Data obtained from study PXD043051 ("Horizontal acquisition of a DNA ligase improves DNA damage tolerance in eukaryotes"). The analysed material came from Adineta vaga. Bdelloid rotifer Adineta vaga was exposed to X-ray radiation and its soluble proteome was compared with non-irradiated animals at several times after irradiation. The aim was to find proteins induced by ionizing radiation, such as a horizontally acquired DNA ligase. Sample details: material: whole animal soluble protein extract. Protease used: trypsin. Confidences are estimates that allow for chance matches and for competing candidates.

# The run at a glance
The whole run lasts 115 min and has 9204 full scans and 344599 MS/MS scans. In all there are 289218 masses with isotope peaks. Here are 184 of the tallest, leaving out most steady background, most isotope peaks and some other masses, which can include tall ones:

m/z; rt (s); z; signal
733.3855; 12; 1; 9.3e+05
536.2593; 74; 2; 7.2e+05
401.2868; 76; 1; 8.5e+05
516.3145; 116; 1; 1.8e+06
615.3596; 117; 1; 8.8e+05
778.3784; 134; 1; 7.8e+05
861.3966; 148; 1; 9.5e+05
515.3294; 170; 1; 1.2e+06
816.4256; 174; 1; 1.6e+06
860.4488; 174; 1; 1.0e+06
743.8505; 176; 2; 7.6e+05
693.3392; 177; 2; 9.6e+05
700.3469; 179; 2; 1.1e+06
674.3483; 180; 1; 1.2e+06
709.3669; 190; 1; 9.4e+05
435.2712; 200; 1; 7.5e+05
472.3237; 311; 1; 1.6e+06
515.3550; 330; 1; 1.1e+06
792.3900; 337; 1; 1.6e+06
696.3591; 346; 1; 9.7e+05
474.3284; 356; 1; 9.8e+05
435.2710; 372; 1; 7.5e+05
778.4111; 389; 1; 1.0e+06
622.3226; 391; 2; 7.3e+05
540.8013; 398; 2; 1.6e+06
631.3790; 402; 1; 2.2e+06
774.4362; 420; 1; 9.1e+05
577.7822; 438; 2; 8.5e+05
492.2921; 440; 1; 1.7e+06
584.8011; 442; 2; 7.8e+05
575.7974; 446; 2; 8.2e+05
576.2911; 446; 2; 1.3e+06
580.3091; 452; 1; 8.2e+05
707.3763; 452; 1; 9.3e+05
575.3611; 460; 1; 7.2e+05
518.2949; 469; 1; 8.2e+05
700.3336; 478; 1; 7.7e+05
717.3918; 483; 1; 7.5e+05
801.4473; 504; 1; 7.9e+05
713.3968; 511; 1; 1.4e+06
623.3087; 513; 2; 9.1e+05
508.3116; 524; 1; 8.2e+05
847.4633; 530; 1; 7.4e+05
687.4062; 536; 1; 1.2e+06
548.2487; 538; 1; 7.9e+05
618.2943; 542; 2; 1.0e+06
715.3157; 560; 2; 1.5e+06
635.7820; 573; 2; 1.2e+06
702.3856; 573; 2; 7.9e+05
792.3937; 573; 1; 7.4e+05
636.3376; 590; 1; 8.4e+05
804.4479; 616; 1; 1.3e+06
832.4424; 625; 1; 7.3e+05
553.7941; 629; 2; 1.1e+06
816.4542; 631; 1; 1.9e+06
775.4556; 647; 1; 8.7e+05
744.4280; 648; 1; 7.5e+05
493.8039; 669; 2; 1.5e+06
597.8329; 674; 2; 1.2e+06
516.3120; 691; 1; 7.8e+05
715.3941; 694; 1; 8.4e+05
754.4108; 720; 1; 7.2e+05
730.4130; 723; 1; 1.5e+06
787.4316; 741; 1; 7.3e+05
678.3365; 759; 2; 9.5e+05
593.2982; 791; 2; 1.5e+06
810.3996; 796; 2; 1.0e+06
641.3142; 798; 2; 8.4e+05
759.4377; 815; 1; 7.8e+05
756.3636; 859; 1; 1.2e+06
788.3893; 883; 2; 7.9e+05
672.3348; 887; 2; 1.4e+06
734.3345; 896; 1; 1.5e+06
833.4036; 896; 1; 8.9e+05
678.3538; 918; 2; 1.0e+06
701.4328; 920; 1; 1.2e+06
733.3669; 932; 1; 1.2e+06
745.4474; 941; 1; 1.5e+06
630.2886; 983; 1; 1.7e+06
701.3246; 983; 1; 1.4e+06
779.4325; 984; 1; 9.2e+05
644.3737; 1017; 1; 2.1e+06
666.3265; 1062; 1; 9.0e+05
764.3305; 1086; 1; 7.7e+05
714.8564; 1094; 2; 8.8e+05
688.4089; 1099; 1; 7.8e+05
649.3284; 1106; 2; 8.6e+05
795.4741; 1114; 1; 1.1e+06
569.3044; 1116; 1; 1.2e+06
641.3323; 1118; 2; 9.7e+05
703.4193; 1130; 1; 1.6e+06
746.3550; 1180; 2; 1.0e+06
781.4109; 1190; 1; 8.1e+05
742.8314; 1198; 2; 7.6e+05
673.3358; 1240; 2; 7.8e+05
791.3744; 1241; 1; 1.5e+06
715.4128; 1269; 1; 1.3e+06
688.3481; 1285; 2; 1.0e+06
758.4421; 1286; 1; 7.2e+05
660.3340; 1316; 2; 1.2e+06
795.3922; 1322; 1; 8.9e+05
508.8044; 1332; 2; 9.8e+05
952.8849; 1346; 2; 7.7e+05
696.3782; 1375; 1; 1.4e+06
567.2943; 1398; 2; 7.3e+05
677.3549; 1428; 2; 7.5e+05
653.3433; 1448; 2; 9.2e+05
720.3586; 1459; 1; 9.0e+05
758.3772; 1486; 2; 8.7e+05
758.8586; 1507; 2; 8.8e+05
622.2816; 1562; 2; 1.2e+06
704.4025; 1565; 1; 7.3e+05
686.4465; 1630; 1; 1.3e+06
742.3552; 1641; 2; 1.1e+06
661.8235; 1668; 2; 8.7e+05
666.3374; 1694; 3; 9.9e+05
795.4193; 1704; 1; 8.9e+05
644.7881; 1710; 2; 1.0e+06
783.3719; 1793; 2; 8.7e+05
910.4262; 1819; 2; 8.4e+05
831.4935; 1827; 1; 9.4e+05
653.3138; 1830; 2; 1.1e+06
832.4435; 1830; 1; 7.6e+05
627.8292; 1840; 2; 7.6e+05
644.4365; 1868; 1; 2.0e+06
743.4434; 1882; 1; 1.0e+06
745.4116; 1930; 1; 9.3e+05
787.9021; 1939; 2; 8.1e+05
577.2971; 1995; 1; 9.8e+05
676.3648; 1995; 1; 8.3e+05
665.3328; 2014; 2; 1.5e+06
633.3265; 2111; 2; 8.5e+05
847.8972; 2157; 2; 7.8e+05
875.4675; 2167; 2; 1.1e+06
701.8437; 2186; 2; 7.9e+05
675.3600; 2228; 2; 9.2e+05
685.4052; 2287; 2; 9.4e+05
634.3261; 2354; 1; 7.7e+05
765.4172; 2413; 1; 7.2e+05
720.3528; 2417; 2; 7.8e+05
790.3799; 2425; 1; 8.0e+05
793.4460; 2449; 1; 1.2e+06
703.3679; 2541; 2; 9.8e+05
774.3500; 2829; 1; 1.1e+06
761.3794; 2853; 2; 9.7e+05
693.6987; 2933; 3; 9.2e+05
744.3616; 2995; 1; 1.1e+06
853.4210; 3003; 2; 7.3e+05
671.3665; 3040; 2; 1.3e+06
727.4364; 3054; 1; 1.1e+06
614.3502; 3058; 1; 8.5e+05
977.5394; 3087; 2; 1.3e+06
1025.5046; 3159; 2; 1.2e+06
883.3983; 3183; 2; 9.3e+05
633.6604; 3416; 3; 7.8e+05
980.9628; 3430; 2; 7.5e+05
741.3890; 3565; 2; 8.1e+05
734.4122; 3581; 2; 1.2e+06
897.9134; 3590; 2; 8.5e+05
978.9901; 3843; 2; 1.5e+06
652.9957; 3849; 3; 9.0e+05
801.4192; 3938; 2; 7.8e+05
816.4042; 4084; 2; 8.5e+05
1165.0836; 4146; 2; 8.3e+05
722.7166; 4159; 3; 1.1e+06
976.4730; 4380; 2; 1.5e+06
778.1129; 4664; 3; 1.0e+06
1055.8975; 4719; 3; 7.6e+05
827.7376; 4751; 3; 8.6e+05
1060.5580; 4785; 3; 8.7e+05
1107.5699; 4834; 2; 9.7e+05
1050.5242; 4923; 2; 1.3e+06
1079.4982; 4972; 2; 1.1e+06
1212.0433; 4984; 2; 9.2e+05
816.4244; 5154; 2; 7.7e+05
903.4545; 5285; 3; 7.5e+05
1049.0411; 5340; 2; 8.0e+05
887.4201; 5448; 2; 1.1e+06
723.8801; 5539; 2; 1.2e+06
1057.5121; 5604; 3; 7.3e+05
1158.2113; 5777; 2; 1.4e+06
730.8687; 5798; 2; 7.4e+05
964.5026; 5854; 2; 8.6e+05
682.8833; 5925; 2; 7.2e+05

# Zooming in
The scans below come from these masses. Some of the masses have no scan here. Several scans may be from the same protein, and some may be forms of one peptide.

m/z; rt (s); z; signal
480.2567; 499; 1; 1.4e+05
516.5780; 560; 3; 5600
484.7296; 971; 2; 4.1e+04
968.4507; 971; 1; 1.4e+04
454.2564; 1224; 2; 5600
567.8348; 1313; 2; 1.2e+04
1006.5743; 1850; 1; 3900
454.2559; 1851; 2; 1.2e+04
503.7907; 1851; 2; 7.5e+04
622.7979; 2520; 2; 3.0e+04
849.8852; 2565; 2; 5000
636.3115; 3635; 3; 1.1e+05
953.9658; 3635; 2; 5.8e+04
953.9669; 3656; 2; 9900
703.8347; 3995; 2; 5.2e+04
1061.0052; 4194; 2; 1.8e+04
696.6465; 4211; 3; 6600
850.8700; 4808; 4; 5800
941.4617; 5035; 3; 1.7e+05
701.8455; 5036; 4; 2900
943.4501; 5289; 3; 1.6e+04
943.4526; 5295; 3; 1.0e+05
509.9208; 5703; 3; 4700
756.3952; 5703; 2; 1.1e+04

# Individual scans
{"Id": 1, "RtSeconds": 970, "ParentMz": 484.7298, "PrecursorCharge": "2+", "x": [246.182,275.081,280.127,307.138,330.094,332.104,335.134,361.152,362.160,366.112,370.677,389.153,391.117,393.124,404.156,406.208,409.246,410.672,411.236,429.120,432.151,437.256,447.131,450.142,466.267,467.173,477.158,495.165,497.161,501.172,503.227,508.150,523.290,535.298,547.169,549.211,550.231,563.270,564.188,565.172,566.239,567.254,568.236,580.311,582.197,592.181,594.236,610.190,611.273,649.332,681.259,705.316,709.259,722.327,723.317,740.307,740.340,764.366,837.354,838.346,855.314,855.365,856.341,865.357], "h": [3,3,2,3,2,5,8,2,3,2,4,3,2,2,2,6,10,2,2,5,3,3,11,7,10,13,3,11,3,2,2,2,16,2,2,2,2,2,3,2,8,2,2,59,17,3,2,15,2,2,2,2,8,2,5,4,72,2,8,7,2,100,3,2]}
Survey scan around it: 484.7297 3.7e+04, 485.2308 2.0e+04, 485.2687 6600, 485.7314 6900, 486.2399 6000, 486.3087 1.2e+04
Peptide candidates:
#1 IDC[+57.0215]GGGYVK (near certain, 99%)
Source protein: Calreticulin (XAT740_LOCUS58979, A0A816GCT8, Adineta ricciae)
What each peak is: y8 855.365; y7 740.340; y6 580.311; y5 523.290; y3 409.246; y4 466.267; internal-GGGY 335.134; y8-H2O 837.354; y8-NH3 838.346; y7-NH3 723.317; internal-C[+57.0215]GGG 332.104; y7^2+ 370.677; internal-C[+57.0215]GG 275.081; y2 246.182; b3 389.153; y7-NH3^2+ 362.160; a3 361.152

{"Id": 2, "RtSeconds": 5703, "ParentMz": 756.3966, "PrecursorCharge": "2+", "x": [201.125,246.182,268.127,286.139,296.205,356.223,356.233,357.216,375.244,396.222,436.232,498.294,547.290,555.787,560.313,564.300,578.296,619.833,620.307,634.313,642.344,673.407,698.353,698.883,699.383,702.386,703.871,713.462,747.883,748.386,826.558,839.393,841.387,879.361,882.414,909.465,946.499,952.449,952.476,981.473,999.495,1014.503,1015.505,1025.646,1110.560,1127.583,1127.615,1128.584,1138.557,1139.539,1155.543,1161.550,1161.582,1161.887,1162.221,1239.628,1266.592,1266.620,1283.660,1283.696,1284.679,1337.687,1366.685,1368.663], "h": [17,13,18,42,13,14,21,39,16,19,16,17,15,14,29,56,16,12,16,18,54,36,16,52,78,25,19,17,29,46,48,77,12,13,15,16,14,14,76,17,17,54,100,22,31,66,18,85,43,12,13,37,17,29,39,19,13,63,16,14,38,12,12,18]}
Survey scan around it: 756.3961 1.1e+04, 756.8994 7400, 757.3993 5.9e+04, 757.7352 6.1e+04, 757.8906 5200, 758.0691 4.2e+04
Peptide candidates:
#1 DLGVIGFDLWQVK with a sodium ion in place of a proton (+21.982 Da) (unlocalised) (very likely, 90%)
Source protein: a variant or close relative of Calreticulin (XAT740_LOCUS58979, A0A816GCT8, Adineta ricciae)
What each peak is: y9 13C 1128.584; y12^2+ 13C 699.383; b8 839.393; b9 952.476; y9 1127.583; b11 1266.620; y9^2+ 564.300; y11^2+ 642.344; y8 1014.503; y12^2+ 698.883; p-NH3^2+ 13C 748.386; b10 1138.557; b3 286.139; y3-NH3 357.216; y5 673.407; y9-NH3 1110.560; y4 560.313; p-NH3^2+ 747.883; b7 702.386; y3-H2O 356.233; b3-H2O 268.127; a2 201.125; b5 498.294; y11 1283.660; y9-NH3^2+ 555.787; y2 246.182

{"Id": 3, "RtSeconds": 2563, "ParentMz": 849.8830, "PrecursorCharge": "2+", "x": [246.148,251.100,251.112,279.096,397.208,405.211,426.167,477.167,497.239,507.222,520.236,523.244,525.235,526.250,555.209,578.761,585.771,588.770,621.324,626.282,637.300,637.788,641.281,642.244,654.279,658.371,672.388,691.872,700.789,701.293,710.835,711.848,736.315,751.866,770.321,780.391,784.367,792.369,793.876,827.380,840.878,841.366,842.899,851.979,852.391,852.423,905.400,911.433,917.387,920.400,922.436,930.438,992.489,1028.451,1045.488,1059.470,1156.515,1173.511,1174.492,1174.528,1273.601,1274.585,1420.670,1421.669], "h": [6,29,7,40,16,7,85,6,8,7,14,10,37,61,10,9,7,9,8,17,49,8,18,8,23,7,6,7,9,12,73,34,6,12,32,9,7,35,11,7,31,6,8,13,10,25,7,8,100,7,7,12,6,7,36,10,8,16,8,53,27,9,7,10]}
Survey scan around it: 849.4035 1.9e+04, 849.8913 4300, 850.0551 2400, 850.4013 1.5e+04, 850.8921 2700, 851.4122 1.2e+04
Peptide candidates:
#1 DYFVEKFEDESYK (near certain, 99%)
Source protein: Calreticulin (XAT740_LOCUS58979, A0A816GCT8, Adineta ricciae)
What each peak is: y7 917.387; b3 426.167; y11^2+ 710.835; y4 526.250; y9 1174.528; y10^2+ 637.300; b2 279.096; b4 525.235; y8 1045.488; y12^2+ 792.369; y6 770.321; p-H2O^2+ 840.878; a2 251.100; y10 1273.601; b5 654.279; y5 641.281; a5 626.282; b9 1173.511; y3 397.208; y8^2+ 523.244; y11 13C 1421.669; y9-H2O^2+ 578.761; a4 497.239; y9-H2O 1156.515; b7-H2O 911.433; y8-NH3 1028.451; b4-H2O 507.222; internal-EKF 405.211; y11 1420.670; p-NH3^2+ 841.366

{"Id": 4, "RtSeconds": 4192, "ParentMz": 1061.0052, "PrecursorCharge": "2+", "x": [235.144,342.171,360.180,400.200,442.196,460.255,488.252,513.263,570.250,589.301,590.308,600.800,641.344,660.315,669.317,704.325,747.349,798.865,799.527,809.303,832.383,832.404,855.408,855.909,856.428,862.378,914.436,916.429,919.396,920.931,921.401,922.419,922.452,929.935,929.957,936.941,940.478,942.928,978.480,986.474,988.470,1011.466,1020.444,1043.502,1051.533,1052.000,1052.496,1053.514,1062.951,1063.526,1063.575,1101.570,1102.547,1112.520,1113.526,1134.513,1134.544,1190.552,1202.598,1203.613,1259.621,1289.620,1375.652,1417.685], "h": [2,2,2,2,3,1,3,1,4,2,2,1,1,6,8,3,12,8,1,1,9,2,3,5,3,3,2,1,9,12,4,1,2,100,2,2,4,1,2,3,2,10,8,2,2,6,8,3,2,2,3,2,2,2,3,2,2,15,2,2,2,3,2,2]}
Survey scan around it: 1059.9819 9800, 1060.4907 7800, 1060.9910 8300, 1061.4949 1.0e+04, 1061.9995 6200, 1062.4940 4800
Peptide candidates:
#1 VYPAGTDQVGLTGDSPYHIM (near certain, 99%)
Source protein: a variant or close relative of Calreticulin (XAT740_LOCUS58979, A0A816GCT8, Adineta ricciae)
What each peak is: b18^2+ 929.935; y11 1190.552; y6 747.349; b18-H2O^2+ 920.931; y19^2+ 1011.466; b8 832.383; y8 919.396; p-NH3^2+ 1052.496; y9 1020.444; y5 660.315; p-H2O^2+ 1052.000; internal-PAGTDQ 570.250; b19^2+ 986.474; internal-PAGTD 442.196; y7 862.378; y12 1289.620; b5 488.252; b7 704.325; b10 988.470; b6 589.301; y3 400.200; y13 1417.685; b12 1202.598; b13 1259.621; a2 235.144; a5 460.255

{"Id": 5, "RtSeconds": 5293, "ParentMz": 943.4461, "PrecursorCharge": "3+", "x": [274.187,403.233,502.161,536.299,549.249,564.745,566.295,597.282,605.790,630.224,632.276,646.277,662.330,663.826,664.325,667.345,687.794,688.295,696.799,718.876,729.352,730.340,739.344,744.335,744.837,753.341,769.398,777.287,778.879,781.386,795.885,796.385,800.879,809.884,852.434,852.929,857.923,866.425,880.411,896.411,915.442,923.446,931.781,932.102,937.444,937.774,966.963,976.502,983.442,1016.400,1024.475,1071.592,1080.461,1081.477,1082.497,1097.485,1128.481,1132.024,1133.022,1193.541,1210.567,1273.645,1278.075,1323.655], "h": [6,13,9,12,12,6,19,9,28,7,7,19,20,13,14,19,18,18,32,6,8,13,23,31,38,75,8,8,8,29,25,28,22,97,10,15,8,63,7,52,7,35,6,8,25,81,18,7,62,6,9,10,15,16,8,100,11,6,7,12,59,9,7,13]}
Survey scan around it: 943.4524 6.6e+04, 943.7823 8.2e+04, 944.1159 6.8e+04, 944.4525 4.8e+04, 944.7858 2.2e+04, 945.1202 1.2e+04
Peptide candidates:
#1 C[+57.0215]KDDELTH[+15.9949]LYTLILNSDNTYEVR (likely, 70%)
Source protein: a variant or close relative of Calreticulin (XAT740_LOCUS58979, A0A816GCT8, Adineta ricciae), if the peptide is right
What each peak is: y9 1097.485; b13^2+ 809.884; p-NH3^3+ 937.774; b12^2+ 753.341; b14^2+ 866.425; y8 983.442; y10 1210.567; y7 896.411; b12-NH3^2+ 744.837; b15^2+ 923.446; b11^2+ 696.799; b12-H2O^2+ 744.335; y6 781.386; y10^2+ 605.790; p-H2O^3+ 937.444; b13-H2O^2+ 800.879; y11^2+ 662.330; y5 667.345; b10^2+ 646.277; y4 566.295; b11-NH3^2+ 688.295; b16^2+ 966.963; b11-H2O^2+ 687.794; y9-NH3 1080.461; y11 1323.655; y3 403.233; y10-NH3 1193.541; y9^2+ 549.249; b9 1128.481; b4-NH3 502.161; y10-NH3^2+ 597.282; b17^2+ 1024.475; b14-NH3^2+ 857.923; y13^2+ 769.398; b21^2+ 1278.075; b5-H2O 630.224; b9^2+ 564.745; b19^2+ 1132.024; y2 274.187; y12^2+ 718.876

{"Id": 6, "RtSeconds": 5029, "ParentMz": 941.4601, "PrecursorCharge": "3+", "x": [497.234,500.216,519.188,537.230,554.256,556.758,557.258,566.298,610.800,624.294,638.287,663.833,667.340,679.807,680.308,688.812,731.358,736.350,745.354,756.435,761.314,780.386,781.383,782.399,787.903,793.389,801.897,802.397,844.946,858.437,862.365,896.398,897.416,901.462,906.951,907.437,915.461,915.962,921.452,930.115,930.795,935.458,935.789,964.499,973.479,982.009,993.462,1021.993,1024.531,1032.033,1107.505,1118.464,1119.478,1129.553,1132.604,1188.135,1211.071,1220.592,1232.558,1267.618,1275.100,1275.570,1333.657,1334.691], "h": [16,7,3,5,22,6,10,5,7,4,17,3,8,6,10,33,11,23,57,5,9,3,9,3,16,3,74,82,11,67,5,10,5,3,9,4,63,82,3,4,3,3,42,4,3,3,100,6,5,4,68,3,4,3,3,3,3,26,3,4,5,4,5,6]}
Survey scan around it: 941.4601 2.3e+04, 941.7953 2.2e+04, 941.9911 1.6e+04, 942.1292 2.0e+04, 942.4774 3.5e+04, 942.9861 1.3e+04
Peptide candidates:
#1 C[+57.0215]KDDELTHLYTLILNPDNTYEVR (near certain, 99%)
Source protein: Calreticulin (XAT740_LOCUS58979, A0A816GCT8, Adineta ricciae)
What each peak is: y8 993.462; b13^2+ 13C 802.397; b15^2+ 13C 915.962; b13^2+ 801.897; y9 1107.505; b14^2+ 858.437; b15^2+ 915.461; b12^2+ 745.354; p-NH3^3+ 935.789; b11^2+ 688.812; y10 1220.592; b12-H2O^2+ 736.350; y9^2+ 554.256; b10^2+ 638.287; y8^2+ 497.234; b11-NH3^2+ 680.308; y6 781.383; b15-NH3^2+ 906.951; b6 761.314; y5 667.340; b8^2+ 500.216; y10^2+ 610.800; b11-H2O^2+ 679.807; b9^2+ 556.758; b7 862.365; b21^2+ 1275.100; y4 566.298; b10 1275.570; y21^2+ 1267.618; b4 519.188; b13-NH3^2+ 793.389; p-H2O^3+ 935.458

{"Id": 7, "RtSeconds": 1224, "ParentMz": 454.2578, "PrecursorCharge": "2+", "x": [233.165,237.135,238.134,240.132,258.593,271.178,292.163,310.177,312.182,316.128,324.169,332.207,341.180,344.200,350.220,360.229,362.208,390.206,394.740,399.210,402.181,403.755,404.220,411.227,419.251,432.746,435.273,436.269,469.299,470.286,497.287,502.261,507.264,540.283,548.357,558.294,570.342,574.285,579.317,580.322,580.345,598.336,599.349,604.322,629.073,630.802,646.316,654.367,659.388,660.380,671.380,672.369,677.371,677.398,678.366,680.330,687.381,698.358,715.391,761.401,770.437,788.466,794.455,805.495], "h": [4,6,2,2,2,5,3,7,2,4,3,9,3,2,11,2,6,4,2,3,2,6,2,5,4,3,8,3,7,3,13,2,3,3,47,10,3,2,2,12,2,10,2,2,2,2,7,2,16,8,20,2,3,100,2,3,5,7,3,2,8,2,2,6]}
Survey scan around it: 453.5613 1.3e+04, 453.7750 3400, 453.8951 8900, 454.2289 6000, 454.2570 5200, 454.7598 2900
Peptide candidates:
#1 HVIFTYK (near certain, 99%)
Source protein: Calreticulin (XAT740_LOCUS58979, A0A816GCT8, Adineta ricciae)
What each peak is: y5 671.380; b4 497.287; b5-H2O 580.322; b3 350.220; b5 598.336; y4 558.294; b3-H2O 332.207; y2 310.177; b2 237.135; internal-IFT 362.208; y3 411.227; y4-H2O 540.283; a5 570.342; internal-IFT-H2O 344.200; internal-VIF 360.229; b6 761.401

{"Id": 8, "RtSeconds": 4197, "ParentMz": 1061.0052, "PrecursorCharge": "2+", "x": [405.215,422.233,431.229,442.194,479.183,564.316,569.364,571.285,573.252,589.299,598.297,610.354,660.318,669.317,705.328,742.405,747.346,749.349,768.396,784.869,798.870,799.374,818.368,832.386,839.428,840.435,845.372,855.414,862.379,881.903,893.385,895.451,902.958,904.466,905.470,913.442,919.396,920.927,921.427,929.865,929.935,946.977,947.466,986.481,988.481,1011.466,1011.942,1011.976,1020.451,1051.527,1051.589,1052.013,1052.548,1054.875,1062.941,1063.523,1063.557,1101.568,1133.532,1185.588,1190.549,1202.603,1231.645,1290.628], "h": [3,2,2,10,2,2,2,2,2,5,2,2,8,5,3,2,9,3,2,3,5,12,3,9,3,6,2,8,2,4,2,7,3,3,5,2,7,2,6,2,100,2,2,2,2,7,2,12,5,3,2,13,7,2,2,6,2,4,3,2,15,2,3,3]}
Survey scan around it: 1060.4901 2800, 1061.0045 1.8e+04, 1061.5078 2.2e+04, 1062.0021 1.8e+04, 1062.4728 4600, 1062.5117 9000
The same precursor as scan 4 and at about the same time. The peaks in common include scan 4's b19^2+, y5, y6, y7, y8, y9, y11 and y19^2+.
Peptide candidates:
#1 VYPAGTDQVGLTGDSPYHIM (near certain, 99%)
Source protein: a variant or close relative of Calreticulin (XAT740_LOCUS58979, A0A816GCT8, Adineta ricciae)
What each peak is: b18^2+ 929.935; y11 1190.549; p-H2O^2+ 1052.013; y19^2+ 13C 1011.976; internal-PAGTD 442.194; y6 747.346; b8 832.386; y5 660.318; y8 919.396; y19^2+ 1011.466; b18-NH3^2+ 921.427; b6 589.299; y9 1020.451; b11 1101.568; y10 1133.532; b19^2+ 986.481; y7 862.379; b9-H2O 913.442; b18-H2O^2+ 920.927; b10 988.481; b12-NH3 1185.588; b4 431.229; b12 1202.603; b6-H2O 571.285

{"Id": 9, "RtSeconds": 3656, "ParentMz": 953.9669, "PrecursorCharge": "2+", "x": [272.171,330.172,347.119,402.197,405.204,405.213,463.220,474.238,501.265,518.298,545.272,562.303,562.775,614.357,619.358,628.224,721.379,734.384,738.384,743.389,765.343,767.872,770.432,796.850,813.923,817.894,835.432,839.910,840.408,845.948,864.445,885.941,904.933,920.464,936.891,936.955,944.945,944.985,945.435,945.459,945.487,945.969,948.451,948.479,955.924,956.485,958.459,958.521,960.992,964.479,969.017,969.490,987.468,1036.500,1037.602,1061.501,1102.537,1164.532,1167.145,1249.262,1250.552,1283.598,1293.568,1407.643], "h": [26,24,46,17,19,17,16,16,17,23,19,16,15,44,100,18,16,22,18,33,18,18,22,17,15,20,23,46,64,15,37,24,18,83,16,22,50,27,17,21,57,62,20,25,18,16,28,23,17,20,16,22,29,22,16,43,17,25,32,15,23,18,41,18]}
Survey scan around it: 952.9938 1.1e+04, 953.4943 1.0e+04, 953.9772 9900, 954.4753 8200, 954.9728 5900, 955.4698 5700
Peptide candidates:
#1 VESGKLEEDWDFT[+27.9949]VPK (long shot, 25%)
#2 VESGKLEEDWDFTVPK[+27.9949] (long shot, 10%)
The doubt is over which residue is modified.
Source protein: a variant or close relative of Calreticulin (XAT740_LOCUS58979, A0A816GCT8, Adineta ricciae), if the peptide is right
What each peak is, assuming the first: y5 619.358; y7 920.464; y14^2+ 13C 840.408; p-H2O^2+ 944.945; y14^2+ 839.910; b6 614.357; y10 1293.568; b7 743.389; b9 987.468; y9 1164.532; y6 734.384; y12^2+ 767.872; b5 501.265; p-NH3^2+ 945.435

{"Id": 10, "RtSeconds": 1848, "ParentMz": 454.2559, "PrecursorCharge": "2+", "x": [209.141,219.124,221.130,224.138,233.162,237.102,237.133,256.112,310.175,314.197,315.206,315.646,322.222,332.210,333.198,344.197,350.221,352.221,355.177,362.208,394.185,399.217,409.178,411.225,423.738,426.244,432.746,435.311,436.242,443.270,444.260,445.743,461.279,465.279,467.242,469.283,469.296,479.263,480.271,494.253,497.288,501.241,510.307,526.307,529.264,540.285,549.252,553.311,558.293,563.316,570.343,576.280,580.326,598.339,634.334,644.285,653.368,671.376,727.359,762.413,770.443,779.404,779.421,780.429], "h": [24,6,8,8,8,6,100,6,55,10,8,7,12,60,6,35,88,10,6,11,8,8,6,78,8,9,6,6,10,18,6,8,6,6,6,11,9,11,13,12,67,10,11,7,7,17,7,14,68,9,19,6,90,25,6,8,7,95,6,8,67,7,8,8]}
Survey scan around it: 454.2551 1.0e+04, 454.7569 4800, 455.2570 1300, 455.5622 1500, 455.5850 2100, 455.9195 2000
The same precursor as scan 7, but 10 min later. The peaks in common include scan 7's b2, b3, b4, b5, y2, y3, y4 and y5.
Peptide candidates:
#1 HVIFTYK (near certain, 98%)
Source protein: Calreticulin (XAT740_LOCUS58979, A0A816GCT8, Adineta ricciae)
What each peak is: b2 237.133; y5 671.376; b5-H2O 580.326; b3 350.221; y3 411.225; y4 558.293; b4 497.288; y6 770.443; b3-H2O 332.210; y2 310.175; internal-IFT-H2O 344.197; b5 598.339; a2 209.141; a5 570.343; y4-H2O 540.285; a3 322.222; internal-IFT 362.208; a4 469.296; p-NH3^2+ 445.743; y5-H2O 653.368; b2-H2O 219.124; internal-VIFT 461.279

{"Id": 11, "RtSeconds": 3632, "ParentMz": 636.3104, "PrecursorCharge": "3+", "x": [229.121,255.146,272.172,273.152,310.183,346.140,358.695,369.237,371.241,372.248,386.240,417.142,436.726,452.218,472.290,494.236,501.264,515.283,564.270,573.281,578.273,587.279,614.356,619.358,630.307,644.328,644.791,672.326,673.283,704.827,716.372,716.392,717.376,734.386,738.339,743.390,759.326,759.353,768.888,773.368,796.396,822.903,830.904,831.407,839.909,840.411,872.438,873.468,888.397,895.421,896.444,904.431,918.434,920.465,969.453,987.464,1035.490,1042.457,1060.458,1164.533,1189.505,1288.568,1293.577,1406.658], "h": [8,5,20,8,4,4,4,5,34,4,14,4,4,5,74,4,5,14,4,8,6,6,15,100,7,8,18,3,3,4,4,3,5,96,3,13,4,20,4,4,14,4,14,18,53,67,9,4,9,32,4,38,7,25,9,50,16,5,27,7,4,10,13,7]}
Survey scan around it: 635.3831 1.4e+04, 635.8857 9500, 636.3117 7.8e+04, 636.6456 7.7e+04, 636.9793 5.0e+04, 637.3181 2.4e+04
Peptide candidates:
#1 VESGKLEEDWDFT[+27.9949]VPK (very likely, 85%)
Source protein: a variant or close relative of Calreticulin (XAT740_LOCUS58979, A0A816GCT8, Adineta ricciae)
What each peak is: y5 619.358; y6 734.386; y4 472.290; y14^2+ 13C 840.411; y14^2+ 839.909; b9 987.464; y15^2+ 904.431; y15-H2O^2+ 895.421; y7 920.465; y12-NH3^2+ 759.353; y14-NH3^2+ 831.407; b11^2+ 644.791; y8 1035.490; b6 614.356; internal-SGKL 386.240; y14-H2O^2+ 830.904; y13^2+ 796.396; y10 1293.577; b7 743.390; b11 1288.568; b8 872.438; b9-H2O 969.453; b2 229.121; p-H2O^3+ 630.307; y9 1164.533; y11 1406.658; b10^2+ 587.279; b10-H2O^2+ 578.273; y7-NH3^2+ 452.218; b5 501.264; y5^2+ 310.183; y6-H2O 716.372; b9^2+ 494.236; internal-DWD 417.142; b8^2+ 436.726

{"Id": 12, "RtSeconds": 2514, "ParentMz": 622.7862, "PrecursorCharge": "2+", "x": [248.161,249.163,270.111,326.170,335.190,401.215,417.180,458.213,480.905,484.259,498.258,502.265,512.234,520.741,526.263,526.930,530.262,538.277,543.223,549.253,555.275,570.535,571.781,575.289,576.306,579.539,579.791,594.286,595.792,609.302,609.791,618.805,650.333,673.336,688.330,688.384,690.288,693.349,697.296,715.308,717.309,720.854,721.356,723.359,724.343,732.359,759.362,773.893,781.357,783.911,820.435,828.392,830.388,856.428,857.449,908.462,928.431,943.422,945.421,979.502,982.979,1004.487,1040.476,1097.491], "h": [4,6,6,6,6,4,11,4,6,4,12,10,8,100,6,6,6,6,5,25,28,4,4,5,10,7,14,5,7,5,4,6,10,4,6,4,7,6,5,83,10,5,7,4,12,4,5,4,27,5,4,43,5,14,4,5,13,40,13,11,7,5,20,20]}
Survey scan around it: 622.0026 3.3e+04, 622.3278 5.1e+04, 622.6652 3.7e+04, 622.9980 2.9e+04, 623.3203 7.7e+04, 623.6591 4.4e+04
Peptide candidates:
#1 FGPDIC[+57.0215]GYSTK (near certain, 99%)
Source protein: Calreticulin (XAT740_LOCUS58979, A0A816GCT8, Adineta ricciae)
What each peak is: y9^2+ 520.741; y6 715.308; y7 828.392; y8 943.422; y5 555.275; y10^2+ 549.253; y10 1097.491; y9 1040.476; y4 498.258; b4 417.180; a5 502.265; y9-NH3^2+ 512.234; b6 690.288; y3 335.190; internal-PDI 326.170; b5 530.262; internal-GPD 270.111; y6-H2O 697.296; internal-PDIC[+57.0215]G 543.223; y2 248.161

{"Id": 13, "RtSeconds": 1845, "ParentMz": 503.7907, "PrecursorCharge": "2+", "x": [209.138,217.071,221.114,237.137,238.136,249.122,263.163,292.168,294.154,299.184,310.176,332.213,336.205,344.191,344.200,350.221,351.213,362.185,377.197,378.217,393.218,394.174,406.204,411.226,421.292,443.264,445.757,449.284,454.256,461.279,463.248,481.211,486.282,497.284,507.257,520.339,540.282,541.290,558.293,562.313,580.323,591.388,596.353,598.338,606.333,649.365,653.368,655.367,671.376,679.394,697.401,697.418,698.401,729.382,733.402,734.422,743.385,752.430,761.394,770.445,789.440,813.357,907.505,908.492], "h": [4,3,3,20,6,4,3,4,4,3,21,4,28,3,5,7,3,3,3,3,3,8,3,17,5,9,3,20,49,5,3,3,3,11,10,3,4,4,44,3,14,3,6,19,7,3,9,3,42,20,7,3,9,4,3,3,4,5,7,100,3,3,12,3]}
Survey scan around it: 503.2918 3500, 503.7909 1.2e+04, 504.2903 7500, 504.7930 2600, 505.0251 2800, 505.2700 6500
Against scan 7, this peptide measures about 99.07 Da heavier. The peaks in common include that scan's y2, y3, y4 and y5. Shifted by that mass: scan 7's b2 to 336.205 (b3 here), b3 to 449.284 (b4 here), b4 to 596.353 (b5 here), b5 to 697.401 (b6 here).
Peptide candidates:
#1 VHVIFTYK (near certain, 99%)
Source protein: Calreticulin (XAT740_LOCUS58979, A0A816GCT8, Adineta ricciae)
What each peak is: y6 770.445; y7^2+ 454.256; y4 558.293; y5 671.376; b3 336.205; y2 310.176; b2 237.137; b4 449.284; b6-H2O 679.394; y3 411.226; y7 907.505; internal-HVIF 497.284; y5-H2O 653.368; internal-HVI 350.221; b6 697.401; b5 596.353; internal-VIFT 461.279; y6-H2O 752.430; a4 421.292; y2-H2O 292.168; y4-H2O 540.282; a2 209.138; internal-FT 249.122; y3-H2O 393.218

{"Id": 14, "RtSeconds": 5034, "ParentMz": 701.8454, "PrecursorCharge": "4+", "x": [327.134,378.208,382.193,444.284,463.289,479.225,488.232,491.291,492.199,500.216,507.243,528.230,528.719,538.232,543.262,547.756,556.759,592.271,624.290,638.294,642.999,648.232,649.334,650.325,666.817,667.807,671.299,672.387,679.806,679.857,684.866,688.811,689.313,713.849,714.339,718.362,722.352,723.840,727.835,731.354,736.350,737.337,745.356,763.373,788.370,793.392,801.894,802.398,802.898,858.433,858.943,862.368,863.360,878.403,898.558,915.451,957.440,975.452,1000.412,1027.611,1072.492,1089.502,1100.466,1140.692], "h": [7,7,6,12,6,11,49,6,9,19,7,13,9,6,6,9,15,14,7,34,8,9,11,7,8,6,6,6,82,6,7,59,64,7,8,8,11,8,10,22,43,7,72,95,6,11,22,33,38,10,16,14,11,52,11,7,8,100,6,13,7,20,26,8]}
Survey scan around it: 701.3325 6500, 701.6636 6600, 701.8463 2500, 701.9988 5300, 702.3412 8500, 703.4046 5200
Compared with scan 6, the neutral mass is about 18.01 Da lighter. Shared peaks include scan 6's b8^2+, b9^2+, b10^2+, b11^2+, b12^2+, b13^2+, b14^2+ and b15^2+. Moved by the same mass, divided by the ion's charge: that scan's y5 to 649.334, y6 to 763.373, y8 to 975.452, y8^2+ to 488.232, y9 to 1089.502.
Peptide candidates:
#1 C[+57.0215]KDDELTHLYTLILNPDNT[-18.0106]YEVR (toss-up, 55%)
#2 C[+57.0215]KDDELTHLYTLILNPDNTYE[-18.0106]VR (long shot, 25%)
The doubt is over which residue is modified.
Source protein: Calreticulin (XAT740_LOCUS58979, A0A816GCT8, Adineta ricciae)
What each peak is, assuming the first: y8 975.452; y6 763.373; b11-H2O^2+ 679.806; b12^2+ 745.356; b11^2+ 13C 689.313; b11^2+ 688.811; y7 878.403; y8^2+ 488.232; b12-H2O^2+ 736.350; b13^2+ 13C2 802.898; b10^2+ 638.294; b13^2+ 13C 802.398; b13^2+ 801.894; y9 1089.502; b8^2+ 500.216; b9^2+ 556.759; b7 862.368; b13-NH3^2+ 793.392; y8-H2O^2+ 479.225; y5 649.334; b14^2+ 858.433; b9-H2O^2+ 547.756; b5 648.232; y8-H2O 957.440; b16^3+ 642.999; b15^2+ 915.451; internal-NPD 327.134; internal-LYTL 491.291; y6^2+ 382.193

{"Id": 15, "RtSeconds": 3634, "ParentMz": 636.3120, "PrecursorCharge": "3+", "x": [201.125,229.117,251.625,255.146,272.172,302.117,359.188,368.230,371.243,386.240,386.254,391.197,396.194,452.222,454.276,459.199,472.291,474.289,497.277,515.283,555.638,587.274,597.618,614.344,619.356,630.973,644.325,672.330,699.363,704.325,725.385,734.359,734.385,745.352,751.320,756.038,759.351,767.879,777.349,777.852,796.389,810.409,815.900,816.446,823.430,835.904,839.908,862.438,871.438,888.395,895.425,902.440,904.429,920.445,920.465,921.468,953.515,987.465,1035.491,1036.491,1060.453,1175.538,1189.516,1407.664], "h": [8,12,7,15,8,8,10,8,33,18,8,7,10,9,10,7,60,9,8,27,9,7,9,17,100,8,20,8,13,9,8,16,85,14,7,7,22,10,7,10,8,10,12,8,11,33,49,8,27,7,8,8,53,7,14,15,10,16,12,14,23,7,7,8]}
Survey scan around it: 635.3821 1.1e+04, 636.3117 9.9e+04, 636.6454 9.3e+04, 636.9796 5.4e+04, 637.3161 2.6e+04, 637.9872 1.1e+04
Same precursor as scan 11 and at about the same time. Shared peaks include that scan's b10^2+, y5, y6, y7, y8, y13^2+, y14^2+ and y15^2+.
Peptide candidates:
#1 VESGKLEEDWDFT[+27.9949]VPK (very likely, 85%)
Source protein: a variant or close relative of Calreticulin (XAT740_LOCUS58979, A0A816GCT8, Adineta ricciae)
What each peak is: y5 619.356; y6 734.385; y15^2+ 904.429; y14^2+ 839.908; y12-NH3^2+ 759.351; internal-SGKL 386.240; b6 614.344; b9 987.465; y8 13C 1036.491; y8 1035.491; b2 229.117; y12^2+ 767.879; y7-NH3^2+ 452.222; y15-H2O^2+ 895.425; y7-H2O 902.440; internal-DW 302.117; b7-H2O 725.385; y13^2+ 796.389; a2 201.125; b10^2+ 587.274; y7 920.445

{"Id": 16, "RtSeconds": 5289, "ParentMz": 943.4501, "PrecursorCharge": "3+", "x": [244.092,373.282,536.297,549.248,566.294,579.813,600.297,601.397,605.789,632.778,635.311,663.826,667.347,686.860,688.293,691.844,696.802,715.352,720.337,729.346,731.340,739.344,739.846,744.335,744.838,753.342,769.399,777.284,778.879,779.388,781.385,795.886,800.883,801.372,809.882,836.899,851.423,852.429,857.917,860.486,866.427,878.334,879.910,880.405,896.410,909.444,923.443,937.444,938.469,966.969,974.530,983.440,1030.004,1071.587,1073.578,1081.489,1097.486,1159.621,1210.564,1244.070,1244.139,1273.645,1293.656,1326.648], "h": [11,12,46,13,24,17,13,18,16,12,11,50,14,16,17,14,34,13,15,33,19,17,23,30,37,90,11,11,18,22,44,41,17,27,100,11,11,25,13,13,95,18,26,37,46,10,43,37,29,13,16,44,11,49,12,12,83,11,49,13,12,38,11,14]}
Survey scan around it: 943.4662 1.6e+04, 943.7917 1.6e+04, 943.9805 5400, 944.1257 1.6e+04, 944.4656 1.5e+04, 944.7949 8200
Peptide candidates:
#1 C[+57.0215]KDDELTH[+15.9949]LYTLILNSDNTYEVR (long shot, 35%)
Source protein: a variant or close relative of Calreticulin (XAT740_LOCUS58979, A0A816GCT8, Adineta ricciae), if the peptide is right
What each peak is: b13^2+ 809.882; b14^2+ 866.427; b12^2+ 753.342; y9 1097.486; y10 1210.564; y7 896.410; y8 983.440; y6 781.385; b15^2+ 923.443; b12-NH3^2+ 744.838; p-H2O^3+ 937.444; b11^2+ 696.802; b12-H2O^2+ 744.335; b13-NH3^2+ 801.372; y4 566.294; b13-H2O^2+ 800.883; b11-NH3^2+ 688.293; y10^2+ 605.789; y5 667.347; b16^2+ 966.969; b14-NH3^2+ 857.917; y9^2+ 549.248; b18^2+ 1081.489; y13^2+ 769.399

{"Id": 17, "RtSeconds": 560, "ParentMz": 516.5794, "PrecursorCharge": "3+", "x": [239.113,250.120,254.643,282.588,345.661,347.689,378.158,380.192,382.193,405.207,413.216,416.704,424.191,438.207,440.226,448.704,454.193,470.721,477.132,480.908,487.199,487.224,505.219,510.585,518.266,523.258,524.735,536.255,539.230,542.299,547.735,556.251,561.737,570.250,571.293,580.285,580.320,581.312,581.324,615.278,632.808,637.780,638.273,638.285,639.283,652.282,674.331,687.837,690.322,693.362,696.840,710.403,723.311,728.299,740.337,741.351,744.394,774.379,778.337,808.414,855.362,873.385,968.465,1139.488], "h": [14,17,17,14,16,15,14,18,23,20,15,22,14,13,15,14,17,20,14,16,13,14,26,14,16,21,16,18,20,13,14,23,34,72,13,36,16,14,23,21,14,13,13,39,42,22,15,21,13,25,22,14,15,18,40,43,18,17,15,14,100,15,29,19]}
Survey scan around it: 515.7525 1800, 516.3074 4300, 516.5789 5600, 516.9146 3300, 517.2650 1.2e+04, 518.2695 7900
Peptide candidates:
#1 HEQK[+57.0215]IDC[+57.0215]GGGYVK (long shot, 25%)
#2 H[+57.0215]EQKIDC[+57.0215]GGGYVK (long shot, 5%)
The doubt is over which residue is modified.
Source protein: Calreticulin (XAT740_LOCUS58979, A0A816GCT8, Adineta ricciae), if the peptide is right
What each peak is, assuming the first: y8 855.362; b10^2+ 570.250; y7 740.337; b4 580.285; b10-NH3^2+ 561.737; y9 968.465; b5 693.362; y12-H2O^2+ 696.840; b10 1139.488; y6 580.320; y7-NH3 723.311; p-H2O^3+ 510.585; y11-NH3^2+ 632.808; a2 239.113

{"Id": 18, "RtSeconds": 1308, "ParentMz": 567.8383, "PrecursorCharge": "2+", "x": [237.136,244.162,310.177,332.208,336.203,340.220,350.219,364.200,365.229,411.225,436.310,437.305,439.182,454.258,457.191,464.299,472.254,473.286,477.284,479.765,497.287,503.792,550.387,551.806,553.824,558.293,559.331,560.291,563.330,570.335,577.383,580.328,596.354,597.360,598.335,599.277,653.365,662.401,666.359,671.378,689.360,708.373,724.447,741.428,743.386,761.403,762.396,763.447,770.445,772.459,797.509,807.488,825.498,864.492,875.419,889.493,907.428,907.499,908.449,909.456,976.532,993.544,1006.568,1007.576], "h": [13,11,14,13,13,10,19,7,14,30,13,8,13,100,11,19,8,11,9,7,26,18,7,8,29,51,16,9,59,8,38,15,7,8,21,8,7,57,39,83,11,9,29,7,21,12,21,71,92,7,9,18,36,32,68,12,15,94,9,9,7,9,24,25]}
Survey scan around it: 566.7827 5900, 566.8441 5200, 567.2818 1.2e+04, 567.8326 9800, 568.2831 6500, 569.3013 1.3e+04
Relative to scan 13, the neutral mass is about 128.10 Da heavier. Recurring here: scan 13's y2, y3, y4, y5, y6, y7 and y7^2+. Shifted by that mass: scan 13's b2 to 365.229 (b3 here), b3 to 464.299 (b4 here), b4 to 577.383 (b5 here), b5 to 724.447 (b6 here), b6 to 825.498 (b7 here).
Peptide candidates:
#1 KVHVIFTYK (near certain, 99%)
Source protein: Calreticulin (XAT740_LOCUS58979, A0A816GCT8, Adineta ricciae)
What each peak is: y7^2+ 454.258; y7 907.499; y6 770.445; y5 671.378; y4 558.293; b5 577.383; b7 825.498; y3 411.225; b6 724.447; internal-HVIF 497.287; y8 13C 1007.576; y8 1006.568; internal-HVI 350.219; b4 464.299; y8^2+ 503.792; b7-H2O 807.488; p-NH3^2+ 559.331; y2 310.177; b3 365.229; internal-VHV 336.203; internal-VH 237.136; y7-H2O 889.493; a7 797.509; y5-H2O 653.365

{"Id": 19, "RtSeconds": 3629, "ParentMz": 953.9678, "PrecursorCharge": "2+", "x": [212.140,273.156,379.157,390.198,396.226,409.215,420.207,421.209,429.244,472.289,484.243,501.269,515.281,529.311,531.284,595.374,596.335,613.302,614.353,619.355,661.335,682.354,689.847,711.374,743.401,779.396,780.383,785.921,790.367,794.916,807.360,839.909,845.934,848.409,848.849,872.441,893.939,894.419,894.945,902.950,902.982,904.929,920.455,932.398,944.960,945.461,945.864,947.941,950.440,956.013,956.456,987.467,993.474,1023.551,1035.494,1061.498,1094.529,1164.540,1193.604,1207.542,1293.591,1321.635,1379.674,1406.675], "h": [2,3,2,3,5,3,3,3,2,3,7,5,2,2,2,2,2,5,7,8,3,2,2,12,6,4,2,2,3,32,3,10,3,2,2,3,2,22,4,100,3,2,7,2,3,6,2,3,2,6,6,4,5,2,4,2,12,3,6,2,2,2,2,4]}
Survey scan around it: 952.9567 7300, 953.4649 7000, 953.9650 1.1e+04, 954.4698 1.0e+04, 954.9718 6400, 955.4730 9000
Peptide candidates:
#1 VESGKLEEDWDFT[+27.9949]VPK (long shot, 35%)
Source protein: a variant or close relative of Calreticulin (XAT740_LOCUS58979, A0A816GCT8, Adineta ricciae), if the peptide is right
What each peak is: y14^2+ 839.909; y5 619.355; b6 614.353; b5-NH3 484.243; y7 920.455; p-NH3^2+ 945.461; b7 743.401; b5 501.269; y8 1035.494; b9 987.467; y11 1406.675; b8 872.441; internal-SGK 273.156; p-H2O^2+ 944.960; y9 1164.540; y4 472.289; b6-H2O 596.335; y10 1293.591

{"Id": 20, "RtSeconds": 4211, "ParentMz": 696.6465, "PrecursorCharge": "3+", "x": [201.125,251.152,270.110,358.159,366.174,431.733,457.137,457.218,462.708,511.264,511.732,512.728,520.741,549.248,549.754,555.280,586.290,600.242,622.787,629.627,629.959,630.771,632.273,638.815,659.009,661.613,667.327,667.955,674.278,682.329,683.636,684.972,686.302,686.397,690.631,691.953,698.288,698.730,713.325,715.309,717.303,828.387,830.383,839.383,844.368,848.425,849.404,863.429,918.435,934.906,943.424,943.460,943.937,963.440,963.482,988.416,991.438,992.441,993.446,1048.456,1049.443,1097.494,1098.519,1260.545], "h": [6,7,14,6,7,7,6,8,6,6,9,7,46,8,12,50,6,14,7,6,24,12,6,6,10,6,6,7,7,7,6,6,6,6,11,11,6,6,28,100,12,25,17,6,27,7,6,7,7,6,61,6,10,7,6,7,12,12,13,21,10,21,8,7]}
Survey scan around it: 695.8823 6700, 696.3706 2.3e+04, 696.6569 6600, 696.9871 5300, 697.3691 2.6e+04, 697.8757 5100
Against scan 12, this peptide measures about 843.36 Da heavier. Shared peaks include that scan's y5, y6, y7, y8, y9^2+, y10 and y10^2+. Shifted by that mass: that scan's b4 to 1260.545 (b11 here).
Peptide candidates:
#1 DSPYHIMFGPDIC[+57.0215]GYSTK (near certain, 99%)
Source protein: a variant or close relative of Calreticulin (XAT740_LOCUS58979, A0A816GCT8, Adineta ricciae)
What each peak is: y6 715.309; y8 943.424; y5 555.280; y9^2+ 520.741; b6 713.325; b7 844.368; y7 828.387; b9 1048.456; y10 1097.494; b5 600.242; internal-GPD 270.110; b8 13C2 993.446; b11^2+ 630.771; b8 13C 992.441; b8 991.438; y9-H2O^2+ 511.732; y10^2+ 549.248; a8 963.440; y11^2+ 622.787; b11 1260.545; internal-HI 251.152; y6^2+ 358.159; y6-NH3 698.288; internal-PYHI 511.264

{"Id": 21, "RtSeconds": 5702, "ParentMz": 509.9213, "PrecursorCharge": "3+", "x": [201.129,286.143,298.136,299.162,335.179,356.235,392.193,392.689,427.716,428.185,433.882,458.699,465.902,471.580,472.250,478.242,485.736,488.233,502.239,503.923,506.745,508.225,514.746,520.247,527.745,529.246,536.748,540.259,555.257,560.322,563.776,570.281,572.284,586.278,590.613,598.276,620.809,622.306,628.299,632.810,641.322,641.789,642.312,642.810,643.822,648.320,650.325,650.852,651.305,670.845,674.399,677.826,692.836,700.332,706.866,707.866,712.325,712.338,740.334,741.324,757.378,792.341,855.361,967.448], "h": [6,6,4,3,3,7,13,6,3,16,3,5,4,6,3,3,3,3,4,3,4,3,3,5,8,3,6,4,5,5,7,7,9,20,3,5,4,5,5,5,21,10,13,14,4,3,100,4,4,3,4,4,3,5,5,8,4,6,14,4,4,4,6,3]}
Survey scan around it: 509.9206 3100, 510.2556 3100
Against scan 2, the neutral mass is about 15.96 Da heavier. Shared peaks include scan 2's b3 and y4. Shifted by that mass, divided by the ion's charge: scan 2's b8 to 855.361, y9^2+ to 572.284, y11^2+ to 650.325, y12^2+ to 706.866.
Peptide candidates:
#1 DLGVIGFDLWQVK with a calcium ion in place of two protons (+37.947 Da); the site is not settled (very likely, 90%)
Source protein: a variant or close relative of Calreticulin (XAT740_LOCUS58979, A0A816GCT8, Adineta ricciae)
What each peak is: y11^2+ 650.325; y11-H2O^2+ 641.322; y9^2+ 572.284; y9-NH3^2+ 563.776; b8 855.361; y12^3+ 471.580; b3 286.143; y4 560.322; y12^2+ 706.866; p-H2O^3+ 503.923

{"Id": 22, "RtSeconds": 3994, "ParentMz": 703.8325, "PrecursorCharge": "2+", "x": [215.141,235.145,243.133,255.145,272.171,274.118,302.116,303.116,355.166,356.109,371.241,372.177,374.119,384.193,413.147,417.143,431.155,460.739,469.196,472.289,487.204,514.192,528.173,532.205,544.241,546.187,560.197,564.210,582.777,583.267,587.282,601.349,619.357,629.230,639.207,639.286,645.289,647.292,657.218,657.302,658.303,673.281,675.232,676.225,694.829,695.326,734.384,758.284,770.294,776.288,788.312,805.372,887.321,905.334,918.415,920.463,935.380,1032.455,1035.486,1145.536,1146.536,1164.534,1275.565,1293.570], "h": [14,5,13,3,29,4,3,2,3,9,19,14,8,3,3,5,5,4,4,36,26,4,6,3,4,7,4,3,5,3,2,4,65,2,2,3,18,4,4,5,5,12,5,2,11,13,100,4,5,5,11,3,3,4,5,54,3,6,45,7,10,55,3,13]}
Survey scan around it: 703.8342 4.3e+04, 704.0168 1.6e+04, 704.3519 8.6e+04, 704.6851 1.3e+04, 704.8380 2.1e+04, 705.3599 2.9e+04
Relative to scan 11, this peptide measures about 500.26 Da lighter. Recurring here: that scan's y5, y6, y7, y8, y9 and y10. Shifted by that mass: scan 11's b7 to 243.133 (b2 here), b8 to 372.177 (b3 here), b9 to 487.204 (b4 here), b11 to 788.312 (b6 here).
Peptide candidates:
#1 LEEDWDFT[+27.9949]VPK (very likely, 85%)
Source protein: a variant or close relative of Calreticulin (XAT740_LOCUS58979, A0A816GCT8, Adineta ricciae)
What each peak is: y6 734.384; y5 619.357; y9 1164.534; y7 920.463; y8 1035.486; b4 487.204; a5 645.289; a2 215.141; b3 372.177; p-NH3^2+ 695.326; b2 243.133; y10 1293.570; b5 673.281; b6 788.312; p-H2O^2+ 694.829; y9-H2O 1146.536; internal-EED-H2O 356.109; internal-EED 374.119; internal-EDWD 546.187; y9^2+ 582.777; b6-H2O 770.294; internal-DWD 417.143; internal-EDW 431.155; y5-H2O 601.349; y7^2+ 460.739; b4-H2O 469.196; y10^2+ 647.292; internal-DW-CO 274.118; internal-DWDF 564.210; internal-DW 302.116; y10-H2O 1275.565; internal-EDW-H2O 413.147; b7 935.380

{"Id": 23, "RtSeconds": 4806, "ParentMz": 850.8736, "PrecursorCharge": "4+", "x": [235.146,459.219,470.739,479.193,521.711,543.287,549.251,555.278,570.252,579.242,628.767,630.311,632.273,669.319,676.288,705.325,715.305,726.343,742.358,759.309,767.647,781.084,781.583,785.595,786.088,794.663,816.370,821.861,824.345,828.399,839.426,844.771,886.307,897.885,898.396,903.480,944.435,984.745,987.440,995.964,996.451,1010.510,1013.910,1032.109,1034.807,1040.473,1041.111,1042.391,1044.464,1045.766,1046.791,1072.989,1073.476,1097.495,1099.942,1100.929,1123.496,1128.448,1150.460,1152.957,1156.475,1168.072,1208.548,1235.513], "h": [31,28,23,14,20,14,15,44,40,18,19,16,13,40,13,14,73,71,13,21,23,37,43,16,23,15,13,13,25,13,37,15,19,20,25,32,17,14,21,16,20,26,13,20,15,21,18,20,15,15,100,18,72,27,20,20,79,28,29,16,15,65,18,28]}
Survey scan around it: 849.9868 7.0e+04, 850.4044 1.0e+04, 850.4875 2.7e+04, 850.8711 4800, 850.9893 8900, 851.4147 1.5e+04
Peptide candidates: no confident match

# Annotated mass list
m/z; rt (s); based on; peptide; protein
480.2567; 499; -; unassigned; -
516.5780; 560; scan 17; HEQK[+57.0215]IDC[+57.0215]GGGYVK (only a guess); Calreticulin (A0A816GCT8), if the peptide is right
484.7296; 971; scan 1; IDC[+57.0215]GGGYVK; Calreticulin (A0A816GCT8)
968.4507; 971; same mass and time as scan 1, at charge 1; IDC[+57.0215]GGGYVK; Calreticulin (A0A816GCT8)
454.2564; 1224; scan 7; HVIFTYK; Calreticulin (A0A816GCT8)
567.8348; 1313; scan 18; KVHVIFTYK; Calreticulin (A0A816GCT8)
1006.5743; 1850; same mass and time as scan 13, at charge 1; VHVIFTYK; Calreticulin (A0A816GCT8)
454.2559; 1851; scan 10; HVIFTYK; Calreticulin (A0A816GCT8)
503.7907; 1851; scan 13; VHVIFTYK; Calreticulin (A0A816GCT8)
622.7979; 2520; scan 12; FGPDIC[+57.0215]GYSTK; Calreticulin (A0A816GCT8)
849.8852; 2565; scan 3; DYFVEKFEDESYK; Calreticulin (A0A816GCT8)
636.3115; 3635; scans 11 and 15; VESGKLEEDWDFT[+27.9949]VPK; a variant or close relative of Calreticulin (A0A816GCT8)
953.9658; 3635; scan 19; VESGKLEEDWDFT[+27.9949]VPK (only a guess); a variant or close relative of Calreticulin (A0A816GCT8), if the peptide is right
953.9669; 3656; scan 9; VESGKLEEDWDFT[+27.9949]VPK (only a guess); a variant or close relative of Calreticulin (A0A816GCT8), if the peptide is right
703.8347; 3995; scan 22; LEEDWDFT[+27.9949]VPK; a variant or close relative of Calreticulin (A0A816GCT8)
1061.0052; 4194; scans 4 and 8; VYPAGTDQVGLTGDSPYHIM; a variant or close relative of Calreticulin (A0A816GCT8)
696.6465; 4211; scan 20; DSPYHIMFGPDIC[+57.0215]GYSTK; a variant or close relative of Calreticulin (A0A816GCT8)
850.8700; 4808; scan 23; unassigned; -
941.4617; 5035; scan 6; C[+57.0215]KDDELTHLYTLILNPDNTYEVR; Calreticulin (A0A816GCT8)
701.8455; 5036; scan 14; C[+57.0215]KDDELTHLYTLILNPDNT[-18.0106]YEVR (site uncertain); Calreticulin (A0A816GCT8)
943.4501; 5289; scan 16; C[+57.0215]KDDELTH[+15.9949]LYTLILNSDNTYEVR (only a guess); a variant or close relative of Calreticulin (A0A816GCT8), if the peptide is right
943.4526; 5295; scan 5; C[+57.0215]KDDELTH[+15.9949]LYTLILNSDNTYEVR (uncertain); a variant or close relative of Calreticulin (A0A816GCT8), if the peptide is right
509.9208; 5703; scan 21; DLGVIGFDLWQVK with a calcium ion in place of two protons (+37.947 Da) (unlocalised); a variant or close relative of Calreticulin (A0A816GCT8)
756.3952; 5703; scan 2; DLGVIGFDLWQVK + a sodium ion in place of a proton (+21.982 Da) (site open); a variant or close relative of Calreticulin (A0A816GCT8)

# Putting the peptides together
- Scans 1, 2, 3, 4, 6, 7, 8, 10, 11, 12, 13, 14, 15, 18, 20, 21 and 22: 12 peptides of Calreticulin (XAT740_LOCUS58979, A0A816GCT8, Adineta ricciae) or of its close relatives. Scans 5, 9, 16, 17 and 19 may belong here too.